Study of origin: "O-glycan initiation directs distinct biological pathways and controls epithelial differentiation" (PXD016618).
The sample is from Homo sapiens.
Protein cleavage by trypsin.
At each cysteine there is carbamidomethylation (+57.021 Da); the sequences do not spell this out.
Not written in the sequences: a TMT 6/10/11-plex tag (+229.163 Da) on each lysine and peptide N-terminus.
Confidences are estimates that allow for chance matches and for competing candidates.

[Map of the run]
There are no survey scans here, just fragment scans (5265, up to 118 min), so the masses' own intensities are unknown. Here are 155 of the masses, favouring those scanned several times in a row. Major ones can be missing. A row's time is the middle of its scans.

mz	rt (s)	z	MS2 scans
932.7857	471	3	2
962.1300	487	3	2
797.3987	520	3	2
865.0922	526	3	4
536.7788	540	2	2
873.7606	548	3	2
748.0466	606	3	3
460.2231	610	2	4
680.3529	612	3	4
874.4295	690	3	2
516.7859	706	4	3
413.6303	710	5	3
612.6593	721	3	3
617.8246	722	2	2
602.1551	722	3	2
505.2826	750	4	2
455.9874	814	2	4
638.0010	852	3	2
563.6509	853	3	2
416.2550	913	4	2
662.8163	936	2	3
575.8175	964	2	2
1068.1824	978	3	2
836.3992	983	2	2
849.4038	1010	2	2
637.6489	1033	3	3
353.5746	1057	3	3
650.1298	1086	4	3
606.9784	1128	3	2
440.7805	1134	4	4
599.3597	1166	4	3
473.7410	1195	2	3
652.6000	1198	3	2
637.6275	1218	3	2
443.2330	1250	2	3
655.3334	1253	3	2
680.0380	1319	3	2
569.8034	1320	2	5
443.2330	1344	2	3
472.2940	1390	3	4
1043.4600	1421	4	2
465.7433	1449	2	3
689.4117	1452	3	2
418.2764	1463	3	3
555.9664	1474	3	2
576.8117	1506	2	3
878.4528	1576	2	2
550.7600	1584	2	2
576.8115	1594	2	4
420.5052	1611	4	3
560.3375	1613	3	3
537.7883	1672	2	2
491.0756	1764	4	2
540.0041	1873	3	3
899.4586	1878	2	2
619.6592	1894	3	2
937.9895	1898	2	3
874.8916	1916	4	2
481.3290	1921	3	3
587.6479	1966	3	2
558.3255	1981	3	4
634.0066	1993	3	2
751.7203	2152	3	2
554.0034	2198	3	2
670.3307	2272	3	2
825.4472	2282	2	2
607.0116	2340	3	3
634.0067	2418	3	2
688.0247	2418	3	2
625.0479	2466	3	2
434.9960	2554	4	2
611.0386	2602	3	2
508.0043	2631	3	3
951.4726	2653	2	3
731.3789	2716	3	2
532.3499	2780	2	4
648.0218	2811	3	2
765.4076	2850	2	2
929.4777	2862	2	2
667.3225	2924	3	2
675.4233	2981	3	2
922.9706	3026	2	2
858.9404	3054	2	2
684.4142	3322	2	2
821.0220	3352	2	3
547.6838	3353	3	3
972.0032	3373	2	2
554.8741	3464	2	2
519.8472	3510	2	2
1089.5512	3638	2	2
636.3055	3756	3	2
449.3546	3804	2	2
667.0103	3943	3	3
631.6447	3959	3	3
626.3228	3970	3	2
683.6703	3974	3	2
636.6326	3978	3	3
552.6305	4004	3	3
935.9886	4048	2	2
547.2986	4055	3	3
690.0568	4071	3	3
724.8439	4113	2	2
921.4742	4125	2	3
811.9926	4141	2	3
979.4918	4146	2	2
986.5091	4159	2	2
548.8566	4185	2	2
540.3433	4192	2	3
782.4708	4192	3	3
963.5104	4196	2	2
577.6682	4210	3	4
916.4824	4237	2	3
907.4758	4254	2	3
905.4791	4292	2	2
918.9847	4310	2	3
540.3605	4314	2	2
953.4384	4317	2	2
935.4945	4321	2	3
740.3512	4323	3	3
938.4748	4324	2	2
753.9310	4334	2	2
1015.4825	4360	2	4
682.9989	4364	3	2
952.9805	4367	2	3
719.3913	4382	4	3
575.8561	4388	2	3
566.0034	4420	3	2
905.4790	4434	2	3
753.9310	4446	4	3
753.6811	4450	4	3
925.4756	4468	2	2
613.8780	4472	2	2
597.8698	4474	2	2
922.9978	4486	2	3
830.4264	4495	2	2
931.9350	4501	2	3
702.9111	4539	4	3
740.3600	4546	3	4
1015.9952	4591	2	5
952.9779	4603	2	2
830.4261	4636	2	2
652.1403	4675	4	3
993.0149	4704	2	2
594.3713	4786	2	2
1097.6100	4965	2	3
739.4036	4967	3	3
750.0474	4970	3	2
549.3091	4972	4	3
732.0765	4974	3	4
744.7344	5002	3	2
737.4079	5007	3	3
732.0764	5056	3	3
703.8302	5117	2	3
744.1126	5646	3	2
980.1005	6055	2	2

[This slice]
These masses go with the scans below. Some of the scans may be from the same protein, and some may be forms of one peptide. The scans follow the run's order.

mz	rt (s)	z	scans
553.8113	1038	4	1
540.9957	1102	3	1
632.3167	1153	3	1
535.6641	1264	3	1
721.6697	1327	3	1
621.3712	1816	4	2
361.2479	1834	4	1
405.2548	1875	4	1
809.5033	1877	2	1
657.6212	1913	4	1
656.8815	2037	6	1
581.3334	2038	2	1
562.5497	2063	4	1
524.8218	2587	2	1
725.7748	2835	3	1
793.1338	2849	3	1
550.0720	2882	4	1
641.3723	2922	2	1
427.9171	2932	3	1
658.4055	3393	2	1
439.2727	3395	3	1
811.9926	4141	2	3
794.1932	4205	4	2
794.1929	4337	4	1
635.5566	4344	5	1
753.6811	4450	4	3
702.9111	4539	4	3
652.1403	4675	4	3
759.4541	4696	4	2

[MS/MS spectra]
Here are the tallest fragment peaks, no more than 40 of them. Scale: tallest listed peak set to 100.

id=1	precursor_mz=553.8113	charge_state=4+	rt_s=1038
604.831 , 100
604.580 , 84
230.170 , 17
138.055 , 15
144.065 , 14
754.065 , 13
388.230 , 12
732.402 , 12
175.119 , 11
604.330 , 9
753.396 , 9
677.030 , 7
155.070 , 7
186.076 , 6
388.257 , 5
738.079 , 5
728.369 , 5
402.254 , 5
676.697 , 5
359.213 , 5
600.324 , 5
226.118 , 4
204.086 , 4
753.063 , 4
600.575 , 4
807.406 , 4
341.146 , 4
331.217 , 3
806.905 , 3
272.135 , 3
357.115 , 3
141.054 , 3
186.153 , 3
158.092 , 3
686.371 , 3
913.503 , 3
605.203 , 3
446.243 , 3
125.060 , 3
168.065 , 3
Peak annotations:
m/z 230.170: cleaved tag
m/z 388.230: y3
m/z 175.119: y1
m/z 738.079: precursor(3+)
m/z 728.369: y6
m/z 402.254: b3(2+)
m/z 359.213: b1
m/z 331.217: a1
m/z 272.135: y2-NH3
m/z 158.092: y1-NH3
m/z 446.243: b2
First choice: ESKPQAGTARPQDVNR - 90%
Protein: Insulin-like growth factor-binding protein 6 (IGFBP6, P24592)

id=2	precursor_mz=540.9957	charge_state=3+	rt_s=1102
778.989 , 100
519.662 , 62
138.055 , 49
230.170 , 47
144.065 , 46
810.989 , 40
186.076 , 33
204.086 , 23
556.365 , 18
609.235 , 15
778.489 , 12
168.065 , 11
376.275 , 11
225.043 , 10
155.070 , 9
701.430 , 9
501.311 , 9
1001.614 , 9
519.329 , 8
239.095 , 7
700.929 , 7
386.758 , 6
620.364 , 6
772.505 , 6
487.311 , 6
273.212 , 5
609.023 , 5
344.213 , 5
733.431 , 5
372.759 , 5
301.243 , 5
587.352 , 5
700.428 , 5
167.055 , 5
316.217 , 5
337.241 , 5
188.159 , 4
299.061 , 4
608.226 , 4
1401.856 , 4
Peak annotations:
m/z 519.662: precursor-CH4SO(3+)
m/z 230.170: cleaved tag
m/z 810.989: precursor(2+)
m/z 556.365: y3-CH4SO
m/z 376.275: y1
m/z 501.311: b5(2+)
m/z 1001.614: b5
m/z 386.758: b3(2+)
m/z 620.364: y3
m/z 772.505: b3
m/z 344.213: b1
m/z 316.217: a1
First choice: NKATQPM(+15.99)K - 90%
Protein: Inactive C-alpha-formylglycine-generating enzyme 2 (SUMF2, Q8NBJ7)

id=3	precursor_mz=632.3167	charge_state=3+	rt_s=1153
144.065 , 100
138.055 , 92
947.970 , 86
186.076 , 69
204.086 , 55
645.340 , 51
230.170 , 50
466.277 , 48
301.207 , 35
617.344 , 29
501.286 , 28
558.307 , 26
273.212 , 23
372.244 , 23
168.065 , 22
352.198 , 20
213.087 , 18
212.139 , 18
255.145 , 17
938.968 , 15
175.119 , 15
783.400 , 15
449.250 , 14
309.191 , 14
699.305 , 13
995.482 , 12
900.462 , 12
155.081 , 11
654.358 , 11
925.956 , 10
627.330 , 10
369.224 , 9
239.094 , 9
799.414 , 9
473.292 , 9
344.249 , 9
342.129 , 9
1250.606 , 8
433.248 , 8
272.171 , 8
Peak annotations:
m/z 947.970: precursor(2+)
m/z 645.340: b5
m/z 230.170: cleaved tag
m/z 466.277: y4
m/z 301.207: b1
m/z 617.344: a5
m/z 501.286: b3
m/z 558.307: b4
m/z 273.212: a1
m/z 372.244: b2
m/z 352.198: y3-NH3
m/z 255.145: y2-NH3
m/z 175.119: y1
m/z 783.400: y7
m/z 449.250: y4-NH3
m/z 995.482: y9
m/z 900.462: b8
m/z 654.358: y6
m/z 627.330: b5-H2O
m/z 369.224: y3
m/z 799.414: b7
m/z 473.292: a3
m/z 344.249: a2
m/z 342.129: int. PDE
m/z 1250.606: y12
m/z 272.171: y2
First choice: AAEGSPGTPDESTPPPR - 99%
Protein: LRP chaperone MESD (MESD, Q14696)

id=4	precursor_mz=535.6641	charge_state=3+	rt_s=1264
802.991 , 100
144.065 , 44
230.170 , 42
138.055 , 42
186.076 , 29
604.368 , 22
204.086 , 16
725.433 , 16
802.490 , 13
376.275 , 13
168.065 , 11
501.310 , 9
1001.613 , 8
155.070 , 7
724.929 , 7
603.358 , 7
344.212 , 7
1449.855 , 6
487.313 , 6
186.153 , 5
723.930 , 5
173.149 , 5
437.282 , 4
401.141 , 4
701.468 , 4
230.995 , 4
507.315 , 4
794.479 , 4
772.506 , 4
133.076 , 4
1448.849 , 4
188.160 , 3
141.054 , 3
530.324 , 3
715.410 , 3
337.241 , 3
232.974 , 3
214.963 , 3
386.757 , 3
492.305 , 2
Compared with scan 2, this peptide measures about 15.99 Da lighter. Shared peaks include that scan's b1, b3, b3(2+), b5, b5(2+) and y1. Moved by the same mass: scan 2's y3 to 604.368.
Peak annotations:
m/z 802.991: precursor(2+)
m/z 230.170: cleaved tag
m/z 604.368: y3
m/z 376.275: y1
m/z 501.310: b5(2+)
m/z 1001.613: b5
m/z 344.212: b1
m/z 437.282: b4(2+)
m/z 701.468: b2
m/z 507.315: y2
m/z 772.506: b3
m/z 386.757: b3(2+)
m/z 492.305: b5-H2O(2+)
First choice: NKATQPMK - 99%
Protein: Inactive C-alpha-formylglycine-generating enzyme 2 (SUMF2, Q8NBJ7)

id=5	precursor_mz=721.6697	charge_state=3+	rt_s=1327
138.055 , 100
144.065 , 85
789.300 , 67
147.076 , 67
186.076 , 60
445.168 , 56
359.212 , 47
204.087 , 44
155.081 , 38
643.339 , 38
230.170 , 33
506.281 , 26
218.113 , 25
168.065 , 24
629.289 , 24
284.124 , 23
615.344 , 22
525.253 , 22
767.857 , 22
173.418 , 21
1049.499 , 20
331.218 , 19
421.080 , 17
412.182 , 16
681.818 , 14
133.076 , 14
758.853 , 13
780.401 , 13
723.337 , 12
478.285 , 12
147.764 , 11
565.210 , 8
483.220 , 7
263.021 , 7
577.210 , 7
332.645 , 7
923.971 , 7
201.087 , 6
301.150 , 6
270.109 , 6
Peak annotations:
m/z 147.076: y1
m/z 359.212: b1
m/z 643.339: b3
m/z 230.170: cleaved tag
m/z 506.281: b2
m/z 218.113: y2
m/z 629.289: y6
m/z 284.124: int. PGE
m/z 615.344: a3
m/z 525.253: b7(2+)
m/z 767.857: b12(2+)
m/z 1049.499: b7
m/z 331.218: a1
m/z 412.182: int. PGEQ
m/z 681.818: b10(2+)
m/z 758.853: b12-H2O(2+)
m/z 780.401: b4
m/z 723.337: b11-H2O(2+)
m/z 478.285: a2
m/z 483.220: int. PGEQA
m/z 201.087: y2-NH3
m/z 270.109: int. GPD
First choice: EFHHGPDPTDTAPGEQAQ - 99%
Protein: Endoplasmic reticulum resident protein 44 (ERP44, Q9BS26)

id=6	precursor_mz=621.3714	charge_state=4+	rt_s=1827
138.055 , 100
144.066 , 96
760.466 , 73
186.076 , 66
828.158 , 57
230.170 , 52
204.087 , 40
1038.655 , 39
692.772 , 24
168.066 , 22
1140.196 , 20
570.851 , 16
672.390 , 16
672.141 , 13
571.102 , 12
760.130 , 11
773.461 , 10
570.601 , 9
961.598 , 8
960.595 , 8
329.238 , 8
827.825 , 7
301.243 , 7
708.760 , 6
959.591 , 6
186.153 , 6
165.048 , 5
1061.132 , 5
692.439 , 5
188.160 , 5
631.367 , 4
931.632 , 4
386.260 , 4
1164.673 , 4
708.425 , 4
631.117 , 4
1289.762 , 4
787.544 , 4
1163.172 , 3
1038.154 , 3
Peak annotations: -
First choice: unknown

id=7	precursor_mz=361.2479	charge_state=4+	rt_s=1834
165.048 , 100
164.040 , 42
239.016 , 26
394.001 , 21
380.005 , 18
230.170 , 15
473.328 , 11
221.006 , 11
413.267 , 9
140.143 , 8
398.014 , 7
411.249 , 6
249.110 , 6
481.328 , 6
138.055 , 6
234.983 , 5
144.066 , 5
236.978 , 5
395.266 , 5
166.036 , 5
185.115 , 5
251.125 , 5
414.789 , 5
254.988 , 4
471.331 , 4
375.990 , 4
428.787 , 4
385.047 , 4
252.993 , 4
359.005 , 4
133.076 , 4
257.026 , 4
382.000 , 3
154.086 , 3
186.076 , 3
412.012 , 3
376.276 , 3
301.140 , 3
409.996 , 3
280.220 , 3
Peak annotations:
m/z 230.170: cleaved tag
m/z 473.328: y2
m/z 481.328: precursor(3+)
m/z 428.787: b4(2+)
m/z 376.276: y1
First choice: KPTAIPK - 90%
Protein: CD99 antigen (CD99, P14209)

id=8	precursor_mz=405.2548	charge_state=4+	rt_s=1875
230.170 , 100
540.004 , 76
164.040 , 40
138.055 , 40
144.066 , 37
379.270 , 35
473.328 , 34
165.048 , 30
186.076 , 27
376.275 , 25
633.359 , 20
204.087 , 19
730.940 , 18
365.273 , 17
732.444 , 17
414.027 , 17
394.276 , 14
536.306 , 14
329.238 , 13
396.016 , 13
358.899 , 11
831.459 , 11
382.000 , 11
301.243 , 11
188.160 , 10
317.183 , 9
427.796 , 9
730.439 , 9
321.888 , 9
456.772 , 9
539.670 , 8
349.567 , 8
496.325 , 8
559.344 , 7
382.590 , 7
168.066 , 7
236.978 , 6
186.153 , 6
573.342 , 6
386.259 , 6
Peak annotations:
m/z 230.170: cleaved tag
m/z 540.004: precursor(3+)
m/z 473.328: y2
m/z 376.275: y1
m/z 394.276: b3(2+)
m/z 329.238: b1
m/z 831.459: y5
m/z 301.243: a1
m/z 573.342: b6(2+)
First choice: VTKPCTPK - 85%
Protein: Midkine (MDK, P21741)

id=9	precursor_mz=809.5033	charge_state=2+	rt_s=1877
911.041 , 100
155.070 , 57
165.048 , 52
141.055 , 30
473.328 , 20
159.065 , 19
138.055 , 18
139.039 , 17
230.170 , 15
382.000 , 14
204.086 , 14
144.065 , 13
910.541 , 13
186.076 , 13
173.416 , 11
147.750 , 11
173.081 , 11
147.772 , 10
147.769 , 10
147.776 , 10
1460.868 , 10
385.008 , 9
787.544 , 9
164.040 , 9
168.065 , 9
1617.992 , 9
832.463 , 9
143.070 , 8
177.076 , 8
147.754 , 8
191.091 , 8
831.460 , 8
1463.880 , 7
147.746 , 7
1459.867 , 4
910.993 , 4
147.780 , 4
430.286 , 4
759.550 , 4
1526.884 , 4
Peak annotations:
m/z 473.328: y2
m/z 230.170: cleaved tag
m/z 787.544: b3
m/z 1617.992: precursor
m/z 832.463: y5 isotope
m/z 831.460: y5
m/z 430.286: b2
m/z 759.550: a3
First choice: VTKPCTPK - 90%
Protein: Midkine (MDK, P21741)

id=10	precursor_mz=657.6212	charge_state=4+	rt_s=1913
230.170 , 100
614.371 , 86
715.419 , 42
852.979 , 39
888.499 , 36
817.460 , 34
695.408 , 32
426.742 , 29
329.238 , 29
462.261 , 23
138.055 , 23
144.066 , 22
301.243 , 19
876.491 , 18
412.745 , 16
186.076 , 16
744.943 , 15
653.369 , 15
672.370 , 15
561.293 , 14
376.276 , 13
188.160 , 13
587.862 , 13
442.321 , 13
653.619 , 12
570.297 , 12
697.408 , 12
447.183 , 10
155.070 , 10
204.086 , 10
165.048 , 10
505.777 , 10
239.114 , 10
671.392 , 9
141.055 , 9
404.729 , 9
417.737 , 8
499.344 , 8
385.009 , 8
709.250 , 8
Peak annotations:
m/z 230.170: cleaved tag
m/z 614.371: b4
m/z 715.419: b5
m/z 852.979: y11(2+)
m/z 888.499: y12(2+)
m/z 817.460: y5
m/z 695.408: y8(2+)
m/z 426.742: b6(2+)
m/z 329.238: b1
m/z 462.261: b7(2+)
m/z 301.243: a1
m/z 876.491: precursor(3+)
m/z 744.943: y9(2+)
m/z 653.369: precursor-NH3(4+)
m/z 561.293: b9-H2O(2+)
m/z 376.276: y1
m/z 587.862: y6(2+)
m/z 442.321: b2
m/z 653.619: precursor-NH3(4+) isotope
m/z 570.297: b9(2+)
m/z 697.408: b5-H2O
m/z 505.777: b8(2+)
m/z 239.114: int. TH
m/z 417.737: b6-H2O(2+)
m/z 499.344: b3
First choice: VIGDTHASEVSQKPNTEK - 99%
Protein: Transport and Golgi organization protein 1 homolog (MIA3, Q5JRA6)

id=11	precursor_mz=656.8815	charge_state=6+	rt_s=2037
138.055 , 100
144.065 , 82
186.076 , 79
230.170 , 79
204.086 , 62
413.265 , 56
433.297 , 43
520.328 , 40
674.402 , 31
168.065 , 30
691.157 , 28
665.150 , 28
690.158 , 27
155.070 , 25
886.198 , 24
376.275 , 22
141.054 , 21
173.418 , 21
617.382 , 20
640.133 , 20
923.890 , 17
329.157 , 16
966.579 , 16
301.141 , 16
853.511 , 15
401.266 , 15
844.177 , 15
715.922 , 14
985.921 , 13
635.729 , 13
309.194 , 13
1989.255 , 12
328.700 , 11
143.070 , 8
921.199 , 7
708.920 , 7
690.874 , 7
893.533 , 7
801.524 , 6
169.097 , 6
Peak annotations: -
First choice: none found

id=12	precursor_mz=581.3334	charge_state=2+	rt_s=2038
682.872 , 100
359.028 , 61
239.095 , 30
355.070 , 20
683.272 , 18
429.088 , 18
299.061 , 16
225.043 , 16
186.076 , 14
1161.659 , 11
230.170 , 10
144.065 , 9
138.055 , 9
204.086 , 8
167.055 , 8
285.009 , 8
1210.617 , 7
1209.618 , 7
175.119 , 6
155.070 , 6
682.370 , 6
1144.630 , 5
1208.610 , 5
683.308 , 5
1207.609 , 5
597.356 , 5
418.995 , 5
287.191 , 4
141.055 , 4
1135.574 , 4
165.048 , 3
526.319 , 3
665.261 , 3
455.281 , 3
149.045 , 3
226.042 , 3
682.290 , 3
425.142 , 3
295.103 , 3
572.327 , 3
Peak annotations:
m/z 1161.659: precursor
m/z 230.170: cleaved tag
m/z 175.119: y1
m/z 597.356: b5
m/z 287.191: b1
m/z 526.319: b4
m/z 455.281: b3
m/z 572.327: precursor-H2O(2+)
First choice: GPAAAFTAAR - 90%
Protein: GPI alpha-1,4-mannosyltransferase I, stabilizing subunit (PIGX, Q8TBF5)

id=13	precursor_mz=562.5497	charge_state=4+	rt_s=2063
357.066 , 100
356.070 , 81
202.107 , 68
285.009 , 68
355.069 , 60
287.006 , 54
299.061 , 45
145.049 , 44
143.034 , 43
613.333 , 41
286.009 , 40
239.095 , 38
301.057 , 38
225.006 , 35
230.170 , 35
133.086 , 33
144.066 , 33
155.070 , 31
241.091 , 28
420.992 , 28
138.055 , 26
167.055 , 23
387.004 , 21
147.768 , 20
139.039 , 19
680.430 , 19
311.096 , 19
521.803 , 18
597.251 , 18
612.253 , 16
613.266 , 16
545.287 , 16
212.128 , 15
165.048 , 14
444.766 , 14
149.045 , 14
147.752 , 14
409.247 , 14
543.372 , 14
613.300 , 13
Peak annotations:
m/z 230.170: cleaved tag
m/z 680.430: b4
m/z 521.803: b8-H2O(2+)
m/z 545.287: y4
m/z 444.766: b6(2+)
m/z 409.247: b5(2+)
m/z 543.372: b3
First choice: LSLHHAATAAPPM(+15.99)GTPLCR isolated at M+1 - 60%
Protein: Xylosyltransferase 2 (XYLT2, Q9H1B5), if the peptide is right

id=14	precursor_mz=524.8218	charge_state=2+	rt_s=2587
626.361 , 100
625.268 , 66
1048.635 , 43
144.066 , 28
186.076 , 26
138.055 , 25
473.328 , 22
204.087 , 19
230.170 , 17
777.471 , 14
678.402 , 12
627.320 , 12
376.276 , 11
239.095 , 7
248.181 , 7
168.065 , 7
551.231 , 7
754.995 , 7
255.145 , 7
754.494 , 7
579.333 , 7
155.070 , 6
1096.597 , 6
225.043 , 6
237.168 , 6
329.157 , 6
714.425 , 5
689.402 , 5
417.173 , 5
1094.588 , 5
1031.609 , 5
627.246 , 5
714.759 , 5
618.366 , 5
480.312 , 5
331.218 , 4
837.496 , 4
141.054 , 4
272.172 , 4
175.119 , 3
Peak annotations:
m/z 1048.635: precursor
m/z 230.170: cleaved tag
m/z 777.471: b5
m/z 678.402: b4
m/z 255.145: y2-NH3
m/z 579.333: b3
m/z 331.218: b1
m/z 272.172: y2
m/z 175.119: y1
First choice: TFTVVPR - 90%
Protein: TM2 domain-containing protein 3 (TM2D3, Q9BRN9)

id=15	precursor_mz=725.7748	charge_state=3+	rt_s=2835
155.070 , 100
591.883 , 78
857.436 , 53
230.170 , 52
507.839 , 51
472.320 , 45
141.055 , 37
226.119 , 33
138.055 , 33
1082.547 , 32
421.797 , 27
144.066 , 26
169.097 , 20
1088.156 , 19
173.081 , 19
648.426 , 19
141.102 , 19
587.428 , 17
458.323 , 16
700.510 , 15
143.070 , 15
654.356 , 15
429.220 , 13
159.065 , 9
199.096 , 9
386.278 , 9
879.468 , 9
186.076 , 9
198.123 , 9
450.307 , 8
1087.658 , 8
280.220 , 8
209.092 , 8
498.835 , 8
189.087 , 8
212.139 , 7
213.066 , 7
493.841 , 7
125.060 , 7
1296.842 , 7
Peak annotations:
m/z 591.883: b8(2+)
m/z 230.170: cleaved tag
m/z 507.839: b6(2+)
m/z 472.320: b5(2+)
m/z 421.797: b4(2+)
m/z 1088.156: precursor(2+) isotope
m/z 648.426: b9(2+)
m/z 587.428: b1
m/z 700.510: b2
m/z 654.356: y6
m/z 386.278: b3(2+)
m/z 879.468: y8
m/z 1087.658: precursor(2+)
m/z 498.835: b6-H2O(2+)
First choice: KLAATAPALPQPPSTPR isolated at M+1 - 99%
Protein: Coiled-coil domain-containing protein 80 (CCDC80, Q76M96)

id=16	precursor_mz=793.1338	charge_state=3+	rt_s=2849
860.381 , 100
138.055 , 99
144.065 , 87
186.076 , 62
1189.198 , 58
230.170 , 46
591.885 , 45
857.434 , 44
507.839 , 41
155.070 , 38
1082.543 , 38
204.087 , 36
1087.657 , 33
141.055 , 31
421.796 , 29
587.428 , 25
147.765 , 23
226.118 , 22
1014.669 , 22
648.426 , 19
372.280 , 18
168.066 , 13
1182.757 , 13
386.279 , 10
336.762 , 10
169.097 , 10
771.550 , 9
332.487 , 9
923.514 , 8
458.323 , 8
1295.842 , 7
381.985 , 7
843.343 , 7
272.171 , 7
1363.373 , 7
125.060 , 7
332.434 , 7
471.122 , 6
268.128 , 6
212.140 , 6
Peak annotations:
m/z 138.055: HexNAc fragment oxonium
m/z 144.065: HexNAc fragment oxonium
m/z 186.076: HexNAc-H2O oxonium
m/z 1189.198: Y1(2+)
m/z 230.170: cleaved tag
m/z 591.885: b8(2+)
m/z 507.839: b6(2+)
m/z 204.087: HexNAc oxonium
m/z 1087.657: Y0(2+)
m/z 421.796: b4(2+)
m/z 587.428: b1
m/z 226.118: int. PQ
m/z 1014.669: b6
m/z 648.426: b9(2+)
m/z 168.066: HexNAc-2H2O oxonium
m/z 1182.757: b8
m/z 386.279: b3(2+)
m/z 169.097: int. AP
m/z 771.550: b3
m/z 1295.842: b9
m/z 272.171: y2
First choice: KLAATAPALPQPPSTPR + O-linked sugar of composition HexNAc1 (+203.079 Da) (site open) - 90%
Protein: Coiled-coil domain-containing protein 80 (CCDC80, Q76M96)

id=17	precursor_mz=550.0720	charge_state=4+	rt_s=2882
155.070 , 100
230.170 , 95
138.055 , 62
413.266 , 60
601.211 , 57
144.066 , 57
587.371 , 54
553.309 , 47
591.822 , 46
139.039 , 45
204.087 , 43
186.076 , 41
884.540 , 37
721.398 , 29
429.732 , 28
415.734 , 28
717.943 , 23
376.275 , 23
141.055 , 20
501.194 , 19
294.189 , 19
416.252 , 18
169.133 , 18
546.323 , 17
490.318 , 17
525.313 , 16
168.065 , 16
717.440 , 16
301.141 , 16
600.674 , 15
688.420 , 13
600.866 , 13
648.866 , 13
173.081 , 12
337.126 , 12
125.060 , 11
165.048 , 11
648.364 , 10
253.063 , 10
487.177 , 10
Peak annotations:
m/z 230.170: cleaved tag
m/z 587.371: y3
m/z 553.309: b2
m/z 591.822: b8-H2O(2+)
m/z 884.540: y6
m/z 721.398: b4
m/z 429.732: b5(2+)
m/z 376.275: y1
m/z 294.189: y3(2+)
m/z 416.252: b1
m/z 490.318: y2
m/z 525.313: a2
m/z 688.420: y4
m/z 648.866: b9-H2O(2+) isotope
m/z 648.364: b9-H2O(2+)
First choice: WHPAHLQTLPVTPNK - 99%
Protein: Polypeptide N-acetylgalactosaminyltransferase 5 (GALNT5, Q7Z7M9)

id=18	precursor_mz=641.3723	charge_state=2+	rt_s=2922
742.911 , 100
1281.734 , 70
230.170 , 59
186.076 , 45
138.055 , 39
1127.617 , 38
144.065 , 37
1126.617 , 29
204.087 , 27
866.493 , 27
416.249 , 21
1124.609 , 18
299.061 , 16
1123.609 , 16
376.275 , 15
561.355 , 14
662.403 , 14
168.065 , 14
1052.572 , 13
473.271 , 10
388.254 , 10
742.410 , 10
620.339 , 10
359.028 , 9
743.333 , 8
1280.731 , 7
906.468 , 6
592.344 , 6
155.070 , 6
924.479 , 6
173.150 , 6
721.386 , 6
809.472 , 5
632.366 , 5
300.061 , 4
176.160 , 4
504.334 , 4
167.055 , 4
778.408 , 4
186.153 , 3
Peak annotations:
m/z 1281.734: precursor
m/z 230.170: cleaved tag
m/z 866.493: y6
m/z 416.249: b1
m/z 376.275: y1
m/z 561.355: y3
m/z 662.403: y4
m/z 473.271: b2
m/z 388.254: a1
m/z 620.339: b3
m/z 906.468: b6
m/z 592.344: a3
m/z 721.386: b4
m/z 809.472: y5
m/z 632.366: precursor-H2O(2+)
m/z 504.334: y2
m/z 778.408: b5
First choice: WGFTGQK - 99%
Protein: UDP-glucose:glycoprotein glucosyltransferase 1 (UGGT1, Q9NYU2)

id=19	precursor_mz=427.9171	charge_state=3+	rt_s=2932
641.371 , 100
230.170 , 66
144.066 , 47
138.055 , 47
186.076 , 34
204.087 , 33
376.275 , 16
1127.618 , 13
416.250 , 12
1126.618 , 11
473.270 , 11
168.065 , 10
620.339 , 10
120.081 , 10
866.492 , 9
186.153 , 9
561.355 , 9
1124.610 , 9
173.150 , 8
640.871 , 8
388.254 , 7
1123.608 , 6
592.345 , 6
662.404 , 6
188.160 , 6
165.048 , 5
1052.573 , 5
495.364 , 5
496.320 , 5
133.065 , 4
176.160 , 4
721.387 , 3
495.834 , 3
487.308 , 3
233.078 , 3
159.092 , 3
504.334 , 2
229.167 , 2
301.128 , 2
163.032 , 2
The same neutral mass as scan 18, in a different charge state and at about the same time. Recurring here: that scan's b2, b3, b4, y1, y2, y3, y4 and y6.
Peak annotations:
m/z 641.371: precursor(2+)
m/z 230.170: cleaved tag
m/z 376.275: y1
m/z 416.250: b1
m/z 473.270: b2
m/z 620.339: b3
m/z 120.081: F immonium
m/z 866.492: y6
m/z 561.355: y3
m/z 388.254: a1
m/z 592.345: a3
m/z 662.404: y4
m/z 721.387: b4
m/z 487.308: y2-NH3
m/z 159.092: W immonium
m/z 504.334: y2
First choice: WGFTGQK - 99%
Protein: UDP-glucose:glycoprotein glucosyltransferase 1 (UGGT1, Q9NYU2)

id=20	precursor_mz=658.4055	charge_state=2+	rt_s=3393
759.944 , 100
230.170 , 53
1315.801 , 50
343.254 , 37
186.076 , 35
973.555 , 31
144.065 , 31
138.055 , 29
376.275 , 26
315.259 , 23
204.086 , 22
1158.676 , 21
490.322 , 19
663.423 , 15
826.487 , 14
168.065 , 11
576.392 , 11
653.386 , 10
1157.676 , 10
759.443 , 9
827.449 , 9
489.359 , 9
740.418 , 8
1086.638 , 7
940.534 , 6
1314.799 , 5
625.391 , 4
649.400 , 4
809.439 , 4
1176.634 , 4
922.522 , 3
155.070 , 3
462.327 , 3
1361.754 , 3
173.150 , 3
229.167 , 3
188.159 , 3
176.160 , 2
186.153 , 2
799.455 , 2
Peak annotations:
m/z 230.170: cleaved tag
m/z 1315.801: precursor
m/z 343.254: b1
m/z 973.555: y6
m/z 376.275: y1
m/z 315.259: a1
m/z 490.322: b2
m/z 663.423: y4
m/z 826.487: y5
m/z 576.392: y3
m/z 653.386: b3
m/z 827.449: b5
m/z 489.359: y2
m/z 740.418: b4
m/z 940.534: b6
m/z 625.391: a3
m/z 649.400: precursor-H2O(2+)
m/z 809.439: b5-H2O
m/z 922.522: b6-H2O
m/z 462.327: a2
m/z 799.455: a5
First choice: IFYSSIK - 99%
Protein: Polypeptide N-acetylgalactosaminyltransferase 5 (GALNT5, Q7Z7M9)

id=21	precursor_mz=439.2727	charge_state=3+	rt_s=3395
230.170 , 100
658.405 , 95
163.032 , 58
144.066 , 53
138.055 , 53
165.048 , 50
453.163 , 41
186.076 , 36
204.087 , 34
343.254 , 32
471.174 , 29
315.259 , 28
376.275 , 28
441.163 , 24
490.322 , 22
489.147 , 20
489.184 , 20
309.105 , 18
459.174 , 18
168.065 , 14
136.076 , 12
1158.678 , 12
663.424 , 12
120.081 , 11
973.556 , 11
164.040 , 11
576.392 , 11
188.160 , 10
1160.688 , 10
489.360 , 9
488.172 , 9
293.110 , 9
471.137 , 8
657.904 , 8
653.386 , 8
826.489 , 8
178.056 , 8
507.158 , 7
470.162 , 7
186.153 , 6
The same neutral mass as scan 20, at another charge and at about the same time. Recurring here: that scan's b2, b3, y1, y2, y3, y4, y5 and y6.
Peak annotations:
m/z 230.170: cleaved tag
m/z 658.405: precursor(2+)
m/z 343.254: b1
m/z 315.259: a1
m/z 376.275: y1
m/z 490.322: b2
m/z 136.076: Y immonium
m/z 663.424: y4
m/z 120.081: F immonium
m/z 973.556: y6
m/z 576.392: y3
m/z 489.360: y2
m/z 653.386: b3
m/z 826.489: y5
First choice: IFYSSIK - 99%
Protein: Polypeptide N-acetylgalactosaminyltransferase 5 (GALNT5, Q7Z7M9)

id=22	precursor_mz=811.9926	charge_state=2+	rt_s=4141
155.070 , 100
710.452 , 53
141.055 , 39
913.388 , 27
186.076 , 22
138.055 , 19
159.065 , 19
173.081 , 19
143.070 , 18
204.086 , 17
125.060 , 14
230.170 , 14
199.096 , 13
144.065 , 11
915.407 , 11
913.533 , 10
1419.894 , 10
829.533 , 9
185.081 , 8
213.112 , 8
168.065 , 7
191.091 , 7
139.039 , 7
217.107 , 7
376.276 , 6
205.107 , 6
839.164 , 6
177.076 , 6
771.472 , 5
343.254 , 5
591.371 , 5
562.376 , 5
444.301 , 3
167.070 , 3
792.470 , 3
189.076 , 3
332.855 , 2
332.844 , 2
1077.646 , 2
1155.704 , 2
Peak annotations:
m/z 710.452: Y0(2+)
m/z 186.076: HexNAc-H2O oxonium
m/z 138.055: HexNAc fragment oxonium
m/z 204.086: HexNAc oxonium
m/z 230.170: cleaved tag
m/z 144.065: HexNAc fragment oxonium
m/z 1419.894: Y0
m/z 829.533: y6
m/z 168.065: HexNAc-2H2O oxonium
m/z 376.276: y1
m/z 343.254: b1
m/z 591.371: b3
m/z 562.376: y3
m/z 444.301: b2
m/z 1077.646: y8
First choice: LTFPAVSVK + O-linked sugar of composition HexNAc1 (+203.079 Da) (site open) - 90%
Protein: N-acetylglucosamine-1-phosphotransferase subunits alpha/beta (GNPTAB, Q3T906)

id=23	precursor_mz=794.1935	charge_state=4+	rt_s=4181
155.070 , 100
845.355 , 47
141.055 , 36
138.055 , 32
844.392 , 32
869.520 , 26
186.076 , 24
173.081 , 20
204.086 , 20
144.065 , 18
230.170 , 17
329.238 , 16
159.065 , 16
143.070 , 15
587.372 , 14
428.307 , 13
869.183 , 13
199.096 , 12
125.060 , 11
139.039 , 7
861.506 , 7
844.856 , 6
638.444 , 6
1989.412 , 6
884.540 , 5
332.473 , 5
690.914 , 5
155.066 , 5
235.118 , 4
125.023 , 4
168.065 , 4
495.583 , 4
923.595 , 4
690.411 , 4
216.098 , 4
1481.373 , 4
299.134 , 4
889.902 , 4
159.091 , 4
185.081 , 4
Peak annotations: -
First choice: no peptide assigned

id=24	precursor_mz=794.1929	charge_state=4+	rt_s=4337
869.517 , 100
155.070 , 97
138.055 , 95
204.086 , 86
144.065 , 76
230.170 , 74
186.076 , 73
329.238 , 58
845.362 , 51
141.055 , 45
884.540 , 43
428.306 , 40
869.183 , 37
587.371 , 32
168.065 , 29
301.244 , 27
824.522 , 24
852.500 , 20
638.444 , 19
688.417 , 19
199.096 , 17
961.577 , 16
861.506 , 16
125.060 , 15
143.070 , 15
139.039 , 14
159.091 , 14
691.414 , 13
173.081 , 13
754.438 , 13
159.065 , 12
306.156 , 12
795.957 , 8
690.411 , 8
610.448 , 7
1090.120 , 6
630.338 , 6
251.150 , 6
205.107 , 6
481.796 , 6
Peak annotations:
m/z 869.517: Y0(3+) isotope
m/z 138.055: HexNAc fragment oxonium
m/z 204.086: HexNAc oxonium
m/z 144.065: HexNAc fragment oxonium
m/z 230.170: cleaved tag
m/z 186.076: HexNAc-H2O oxonium
m/z 329.238: b1
m/z 884.540: y6
m/z 428.306: b2
m/z 869.183: Y0(3+)
m/z 587.371: y3
m/z 168.065: HexNAc-2H2O oxonium
m/z 301.244: a1
m/z 824.522: b5
m/z 852.500: b13-H2O(2+)
m/z 638.444: b4
m/z 688.417: y4
m/z 961.577: b6
m/z 861.506: b13(2+)
m/z 159.091: W immonium
m/z 754.438: b11(2+)
m/z 306.156: int. HPA
m/z 795.957: b12-H2O(2+)
m/z 690.411: b10(2+)
m/z 610.448: a4
m/z 251.150: int. HL
First choice: VVPLWHPAHLQTLPVTPNK and O-linked sugar of composition HexNAc2Hex1 (+568.212 Da), position not fixed by the fragments - 90%
Protein: Polypeptide N-acetylgalactosaminyltransferase 5 (GALNT5, Q7Z7M9)

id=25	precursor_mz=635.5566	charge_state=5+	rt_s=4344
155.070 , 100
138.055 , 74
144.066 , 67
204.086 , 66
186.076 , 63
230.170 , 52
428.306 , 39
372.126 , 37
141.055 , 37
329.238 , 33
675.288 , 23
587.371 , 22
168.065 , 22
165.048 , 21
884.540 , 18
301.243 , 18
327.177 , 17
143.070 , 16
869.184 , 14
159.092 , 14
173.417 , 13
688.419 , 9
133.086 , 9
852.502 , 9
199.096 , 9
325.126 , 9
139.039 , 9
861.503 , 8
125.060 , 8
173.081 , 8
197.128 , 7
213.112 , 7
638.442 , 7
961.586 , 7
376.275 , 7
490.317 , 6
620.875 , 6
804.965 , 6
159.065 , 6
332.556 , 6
Peak annotations:
m/z 138.055: HexNAc fragment oxonium
m/z 144.066: HexNAc fragment oxonium
m/z 204.086: HexNAc oxonium
m/z 186.076: HexNAc-H2O oxonium
m/z 230.170: cleaved tag
m/z 428.306: b2
m/z 329.238: b1
m/z 587.371: y3
m/z 168.065: HexNAc-2H2O oxonium
m/z 884.540: y6
m/z 301.243: a1
m/z 869.184: Y0(3+)
m/z 159.092: W immonium
m/z 688.419: y4
m/z 852.502: b13-H2O(2+)
m/z 861.503: b13(2+)
m/z 197.128: int. VP
m/z 638.442: b4
m/z 961.586: b6
m/z 376.275: y1
m/z 490.317: y2
m/z 804.965: b12(2+)
First choice: VVPLWHPAHLQTLPVTPNK + O-linked sugar of composition HexNAc2Hex1 (+568.212 Da) (site open) - 90%
Protein: Polypeptide N-acetylgalactosaminyltransferase 5 (GALNT5, Q7Z7M9)

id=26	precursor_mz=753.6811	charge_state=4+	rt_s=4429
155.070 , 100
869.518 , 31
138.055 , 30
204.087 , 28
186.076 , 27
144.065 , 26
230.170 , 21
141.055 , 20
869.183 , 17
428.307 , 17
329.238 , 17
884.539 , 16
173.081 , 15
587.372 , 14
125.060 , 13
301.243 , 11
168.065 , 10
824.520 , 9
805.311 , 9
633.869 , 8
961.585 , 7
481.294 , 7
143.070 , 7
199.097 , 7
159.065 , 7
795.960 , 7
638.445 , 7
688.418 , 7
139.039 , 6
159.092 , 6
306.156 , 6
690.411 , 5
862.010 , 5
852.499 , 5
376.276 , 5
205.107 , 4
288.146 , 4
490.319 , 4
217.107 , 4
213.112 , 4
Peak annotations:
m/z 869.518: Y0(3+) isotope
m/z 138.055: HexNAc fragment oxonium
m/z 204.087: HexNAc oxonium
m/z 186.076: HexNAc-H2O oxonium
m/z 144.065: HexNAc fragment oxonium
m/z 230.170: cleaved tag
m/z 869.183: Y0(3+)
m/z 428.307: b2
m/z 329.238: b1
m/z 884.539: y6
m/z 587.372: y3
m/z 301.243: a1
m/z 168.065: HexNAc-2H2O oxonium
m/z 824.520: b5
m/z 633.869: b9(2+)
m/z 961.585: b6
m/z 481.294: b6(2+)
m/z 795.960: b12-H2O(2+)
m/z 638.445: b4
m/z 688.418: y4
m/z 159.092: W immonium
m/z 306.156: int. HPA
m/z 690.411: b10(2+)
m/z 852.499: b13-H2O(2+)
m/z 376.276: y1
m/z 490.319: y2
First choice: VVPLWHPAHLQTLPVTPNK, carrying O-linked sugar of composition HexNAc2 (+406.159 Da) at an undetermined site - 90%
Protein: Polypeptide N-acetylgalactosaminyltransferase 5 (GALNT5, Q7Z7M9)

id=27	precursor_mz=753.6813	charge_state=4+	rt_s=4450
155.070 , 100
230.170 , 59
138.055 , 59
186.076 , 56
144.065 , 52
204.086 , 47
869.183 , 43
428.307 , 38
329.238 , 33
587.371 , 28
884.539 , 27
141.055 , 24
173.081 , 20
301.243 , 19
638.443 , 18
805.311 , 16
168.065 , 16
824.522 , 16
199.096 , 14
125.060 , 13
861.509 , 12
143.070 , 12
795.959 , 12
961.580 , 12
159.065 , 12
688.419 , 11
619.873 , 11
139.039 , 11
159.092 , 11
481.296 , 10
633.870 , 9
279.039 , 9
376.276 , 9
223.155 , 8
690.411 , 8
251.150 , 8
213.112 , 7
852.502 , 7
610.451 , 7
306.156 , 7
Peak annotations:
m/z 230.170: cleaved tag
m/z 138.055: HexNAc fragment oxonium
m/z 186.076: HexNAc-H2O oxonium
m/z 144.065: HexNAc fragment oxonium
m/z 204.086: HexNAc oxonium
m/z 869.183: Y0(3+)
m/z 428.307: b2
m/z 329.238: b1
m/z 587.371: y3
m/z 884.539: y6
m/z 301.243: a1
m/z 638.443: b4
m/z 168.065: HexNAc-2H2O oxonium
m/z 824.522: b5
m/z 861.509: b13(2+)
m/z 795.959: b12-H2O(2+)
m/z 961.580: b6
m/z 688.419: y4
m/z 159.092: W immonium
m/z 481.296: b6(2+)
m/z 633.870: b9(2+)
m/z 376.276: y1
m/z 223.155: int. HL-CO
m/z 690.411: b10(2+)
m/z 251.150: int. HL
m/z 852.502: b13-H2O(2+)
m/z 610.451: a4
m/z 306.156: int. HPA
First choice: VVPLWHPAHLQTLPVTPNK plus O-linked sugar of composition HexNAc2 (+406.159 Da), site not determined - 90%
Protein: Polypeptide N-acetylgalactosaminyltransferase 5 (GALNT5, Q7Z7M9)

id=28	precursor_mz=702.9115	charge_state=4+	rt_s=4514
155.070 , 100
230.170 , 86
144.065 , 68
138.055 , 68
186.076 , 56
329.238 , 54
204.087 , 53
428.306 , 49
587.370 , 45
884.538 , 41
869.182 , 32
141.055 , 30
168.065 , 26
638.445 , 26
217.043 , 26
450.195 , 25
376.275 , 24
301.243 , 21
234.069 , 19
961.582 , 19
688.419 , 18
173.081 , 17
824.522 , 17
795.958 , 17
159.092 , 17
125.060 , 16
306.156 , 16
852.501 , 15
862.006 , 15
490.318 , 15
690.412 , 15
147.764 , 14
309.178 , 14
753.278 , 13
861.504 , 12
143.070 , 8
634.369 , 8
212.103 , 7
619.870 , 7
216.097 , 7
Peak annotations:
m/z 230.170: cleaved tag
m/z 144.065: HexNAc fragment oxonium
m/z 138.055: HexNAc fragment oxonium
m/z 186.076: HexNAc-H2O oxonium
m/z 329.238: b1
m/z 204.087: HexNAc oxonium
m/z 428.306: b2
m/z 587.370: y3
m/z 884.538: y6
m/z 869.182: Y0(3+)
m/z 168.065: HexNAc-2H2O oxonium
m/z 638.445: b4
m/z 376.275: y1
m/z 301.243: a1
m/z 961.582: b6
m/z 688.419: y4
m/z 824.522: b5
m/z 795.958: b12-H2O(2+)
m/z 159.092: W immonium
m/z 306.156: int. HPA
m/z 852.501: b13-H2O(2+)
m/z 862.006: b13(2+) isotope
m/z 490.318: y2
m/z 690.412: b10(2+)
m/z 861.504: b13(2+)
m/z 212.103: int. PN
First choice: VVPLWHPAHLQTLPVTPNK and O-linked sugar of composition HexNAc1 (+203.079 Da), position not fixed by the fragments - 90%
Protein: Polypeptide N-acetylgalactosaminyltransferase 5 (GALNT5, Q7Z7M9)

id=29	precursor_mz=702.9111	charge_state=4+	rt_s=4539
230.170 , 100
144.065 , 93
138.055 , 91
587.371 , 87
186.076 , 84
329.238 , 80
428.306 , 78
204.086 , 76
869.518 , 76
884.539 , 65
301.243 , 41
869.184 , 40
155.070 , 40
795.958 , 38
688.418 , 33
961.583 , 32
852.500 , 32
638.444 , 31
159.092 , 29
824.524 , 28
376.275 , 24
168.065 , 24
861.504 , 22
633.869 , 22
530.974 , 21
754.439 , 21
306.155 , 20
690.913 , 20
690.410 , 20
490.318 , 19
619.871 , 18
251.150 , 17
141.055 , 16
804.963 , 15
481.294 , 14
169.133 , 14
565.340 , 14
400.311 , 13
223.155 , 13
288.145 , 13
Peak annotations:
m/z 230.170: cleaved tag
m/z 144.065: HexNAc fragment oxonium
m/z 138.055: HexNAc fragment oxonium
m/z 587.371: y3
m/z 186.076: HexNAc-H2O oxonium
m/z 329.238: b1
m/z 428.306: b2
m/z 204.086: HexNAc oxonium
m/z 869.518: Y0(3+) isotope
m/z 884.539: y6
m/z 301.243: a1
m/z 869.184: Y0(3+)
m/z 795.958: b12-H2O(2+)
m/z 688.418: y4
m/z 961.583: b6
m/z 852.500: b13-H2O(2+)
m/z 638.444: b4
m/z 159.092: W immonium
m/z 824.524: b5
m/z 376.275: y1
m/z 168.065: HexNAc-2H2O oxonium
m/z 861.504: b13(2+)
m/z 633.869: b9(2+)
m/z 754.439: b11(2+)
m/z 306.155: int. HPA
m/z 690.913: b10(2+) isotope
m/z 690.410: b10(2+)
m/z 490.318: y2
m/z 251.150: int. HL
m/z 804.963: b12(2+)
m/z 481.294: b6(2+)
m/z 565.340: b8(2+)
m/z 400.311: a2
m/z 223.155: int. HL-CO
First choice: VVPLWHPAHLQTLPVTPNK + O-linked sugar of composition HexNAc1 (+203.079 Da) (site open) - 90%
Protein: Polypeptide N-acetylgalactosaminyltransferase 5 (GALNT5, Q7Z7M9)

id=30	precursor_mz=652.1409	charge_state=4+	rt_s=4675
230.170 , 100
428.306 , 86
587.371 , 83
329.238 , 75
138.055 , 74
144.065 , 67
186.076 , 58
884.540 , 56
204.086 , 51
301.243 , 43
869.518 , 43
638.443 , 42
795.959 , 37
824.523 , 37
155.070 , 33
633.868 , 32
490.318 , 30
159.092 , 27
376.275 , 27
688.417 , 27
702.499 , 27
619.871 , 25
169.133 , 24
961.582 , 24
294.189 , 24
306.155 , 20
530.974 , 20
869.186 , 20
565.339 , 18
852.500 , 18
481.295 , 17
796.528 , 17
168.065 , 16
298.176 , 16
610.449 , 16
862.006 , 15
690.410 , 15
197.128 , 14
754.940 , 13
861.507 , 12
Relative to scan 17, this peptide measures about 408.28 Da heavier. The peaks in common include scan 17's y1, y2, y3, y3(2+), y4 and y6. Moved by the same mass, divided by the ion's charge: scan 17's b1 to 824.523 (b5 here), b2 to 961.582 (b6 here), b5(2+) to 633.868 (b9(2+) here).
Peak annotations:
m/z 230.170: cleaved tag
m/z 428.306: b2
m/z 587.371: y3
m/z 329.238: b1
m/z 884.540: y6
m/z 301.243: a1
m/z 869.518: precursor(3+) isotope
m/z 638.443: b4
m/z 795.959: b12-H2O(2+)
m/z 824.523: b5
m/z 633.868: b9(2+)
m/z 490.318: y2
m/z 159.092: W immonium
m/z 376.275: y1
m/z 688.417: y4
m/z 169.133: int. VP-CO
m/z 961.582: b6
m/z 294.189: y3(2+)
m/z 306.155: int. HPA
m/z 869.186: precursor(3+)
m/z 565.339: b8(2+)
m/z 852.500: b13-H2O(2+)
m/z 481.295: b6(2+)
m/z 796.528: a5
m/z 298.176: int. PVT
m/z 610.449: a4
m/z 862.006: b13(2+) isotope
m/z 690.410: b10(2+)
m/z 197.128: int. VP
m/z 861.507: b13(2+)
First choice: VVPLWHPAHLQTLPVTPNK - 99%
Protein: Polypeptide N-acetylgalactosaminyltransferase 5 (GALNT5, Q7Z7M9)

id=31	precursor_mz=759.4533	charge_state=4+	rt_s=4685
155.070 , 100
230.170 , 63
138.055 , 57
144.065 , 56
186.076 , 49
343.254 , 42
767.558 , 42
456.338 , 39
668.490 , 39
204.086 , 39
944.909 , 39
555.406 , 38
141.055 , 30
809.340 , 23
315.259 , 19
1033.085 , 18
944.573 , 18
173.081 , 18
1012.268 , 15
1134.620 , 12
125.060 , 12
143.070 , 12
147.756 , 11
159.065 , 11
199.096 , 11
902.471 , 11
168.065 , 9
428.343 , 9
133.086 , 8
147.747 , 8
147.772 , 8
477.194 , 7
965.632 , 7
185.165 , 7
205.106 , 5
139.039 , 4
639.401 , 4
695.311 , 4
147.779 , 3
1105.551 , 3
Peak annotations: -
First choice: no peptide assigned

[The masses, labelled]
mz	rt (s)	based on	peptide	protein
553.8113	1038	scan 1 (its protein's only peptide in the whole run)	ESKPQAGTARPQDVNR	IGFBP6 (rests on one peptide)
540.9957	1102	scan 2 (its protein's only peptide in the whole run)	NKATQPM(+15.99)K	SUMF2 (rests on one peptide)
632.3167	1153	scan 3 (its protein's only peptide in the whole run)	AAEGSPGTPDESTPPPR	MESD (rests on one peptide)
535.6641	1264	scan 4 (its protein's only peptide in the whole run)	NKATQPMK	SUMF2 (rests on one peptide)
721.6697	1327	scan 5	EFHHGPDPTDTAPGEQAQ	ERP44
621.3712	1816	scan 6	unassigned	-
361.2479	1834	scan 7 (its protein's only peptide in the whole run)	KPTAIPK	CD99 (rests on one peptide)
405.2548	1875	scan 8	VTKPCTPK	MDK
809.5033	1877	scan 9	VTKPCTPK	MDK
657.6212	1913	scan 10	VIGDTHASEVSQKPNTEK	MIA3
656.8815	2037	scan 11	unassigned	-
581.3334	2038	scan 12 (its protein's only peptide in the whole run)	GPAAAFTAAR	PIGX (rests on one peptide)
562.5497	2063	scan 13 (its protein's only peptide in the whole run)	LSLHHAATAAPPM(+15.99)GTPLCR isolated at M+1 (uncertain)	XYLT2, if the peptide is right (rests on one peptide)
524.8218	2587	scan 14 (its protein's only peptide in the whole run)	TFTVVPR	TM2D3 (rests on one peptide)
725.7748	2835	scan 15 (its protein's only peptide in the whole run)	KLAATAPALPQPPSTPR isolated at M+1	CCDC80 (rests on one peptide)
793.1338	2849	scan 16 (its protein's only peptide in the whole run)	KLAATAPALPQPPSTPR and O-linked sugar of composition HexNAc1 (+203.079 Da), position not fixed by the fragments	CCDC80 (rests on one peptide)
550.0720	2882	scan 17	WHPAHLQTLPVTPNK	GALNT5
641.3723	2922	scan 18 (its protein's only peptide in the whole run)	WGFTGQK	UGGT1 (rests on one peptide)
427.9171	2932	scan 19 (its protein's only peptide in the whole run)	WGFTGQK	UGGT1 (rests on one peptide)
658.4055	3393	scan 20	IFYSSIK	GALNT5
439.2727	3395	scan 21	IFYSSIK	GALNT5
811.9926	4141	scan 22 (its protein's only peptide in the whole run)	LTFPAVSVK plus O-linked sugar of composition HexNAc1 (+203.079 Da), site not determined	GNPTAB (rests on one peptide)
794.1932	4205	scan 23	unassigned	-
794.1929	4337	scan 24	VVPLWHPAHLQTLPVTPNK + O-linked sugar of composition HexNAc2Hex1 (+568.212 Da) (site open)	GALNT5
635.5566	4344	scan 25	VVPLWHPAHLQTLPVTPNK with O-linked sugar of composition HexNAc2Hex1 (+568.212 Da); the site is not settled	GALNT5
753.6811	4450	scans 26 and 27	VVPLWHPAHLQTLPVTPNK and O-linked sugar of composition HexNAc2 (+406.159 Da), position not fixed by the fragments	GALNT5
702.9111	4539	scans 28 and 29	VVPLWHPAHLQTLPVTPNK plus O-linked sugar of composition HexNAc1 (+203.079 Da), site not determined	GALNT5
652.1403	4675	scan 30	VVPLWHPAHLQTLPVTPNK	GALNT5
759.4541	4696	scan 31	unassigned	-

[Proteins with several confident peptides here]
- Scans 17, 20, 21, 24, 25, 26, 27, 28, 29 and 30: 3 peptides of Polypeptide N-acetylgalactosaminyltransferase 5 (GALNT5, Q7Z7M9). These scans cover residues 66-72 and 123-141 of its 940 residues.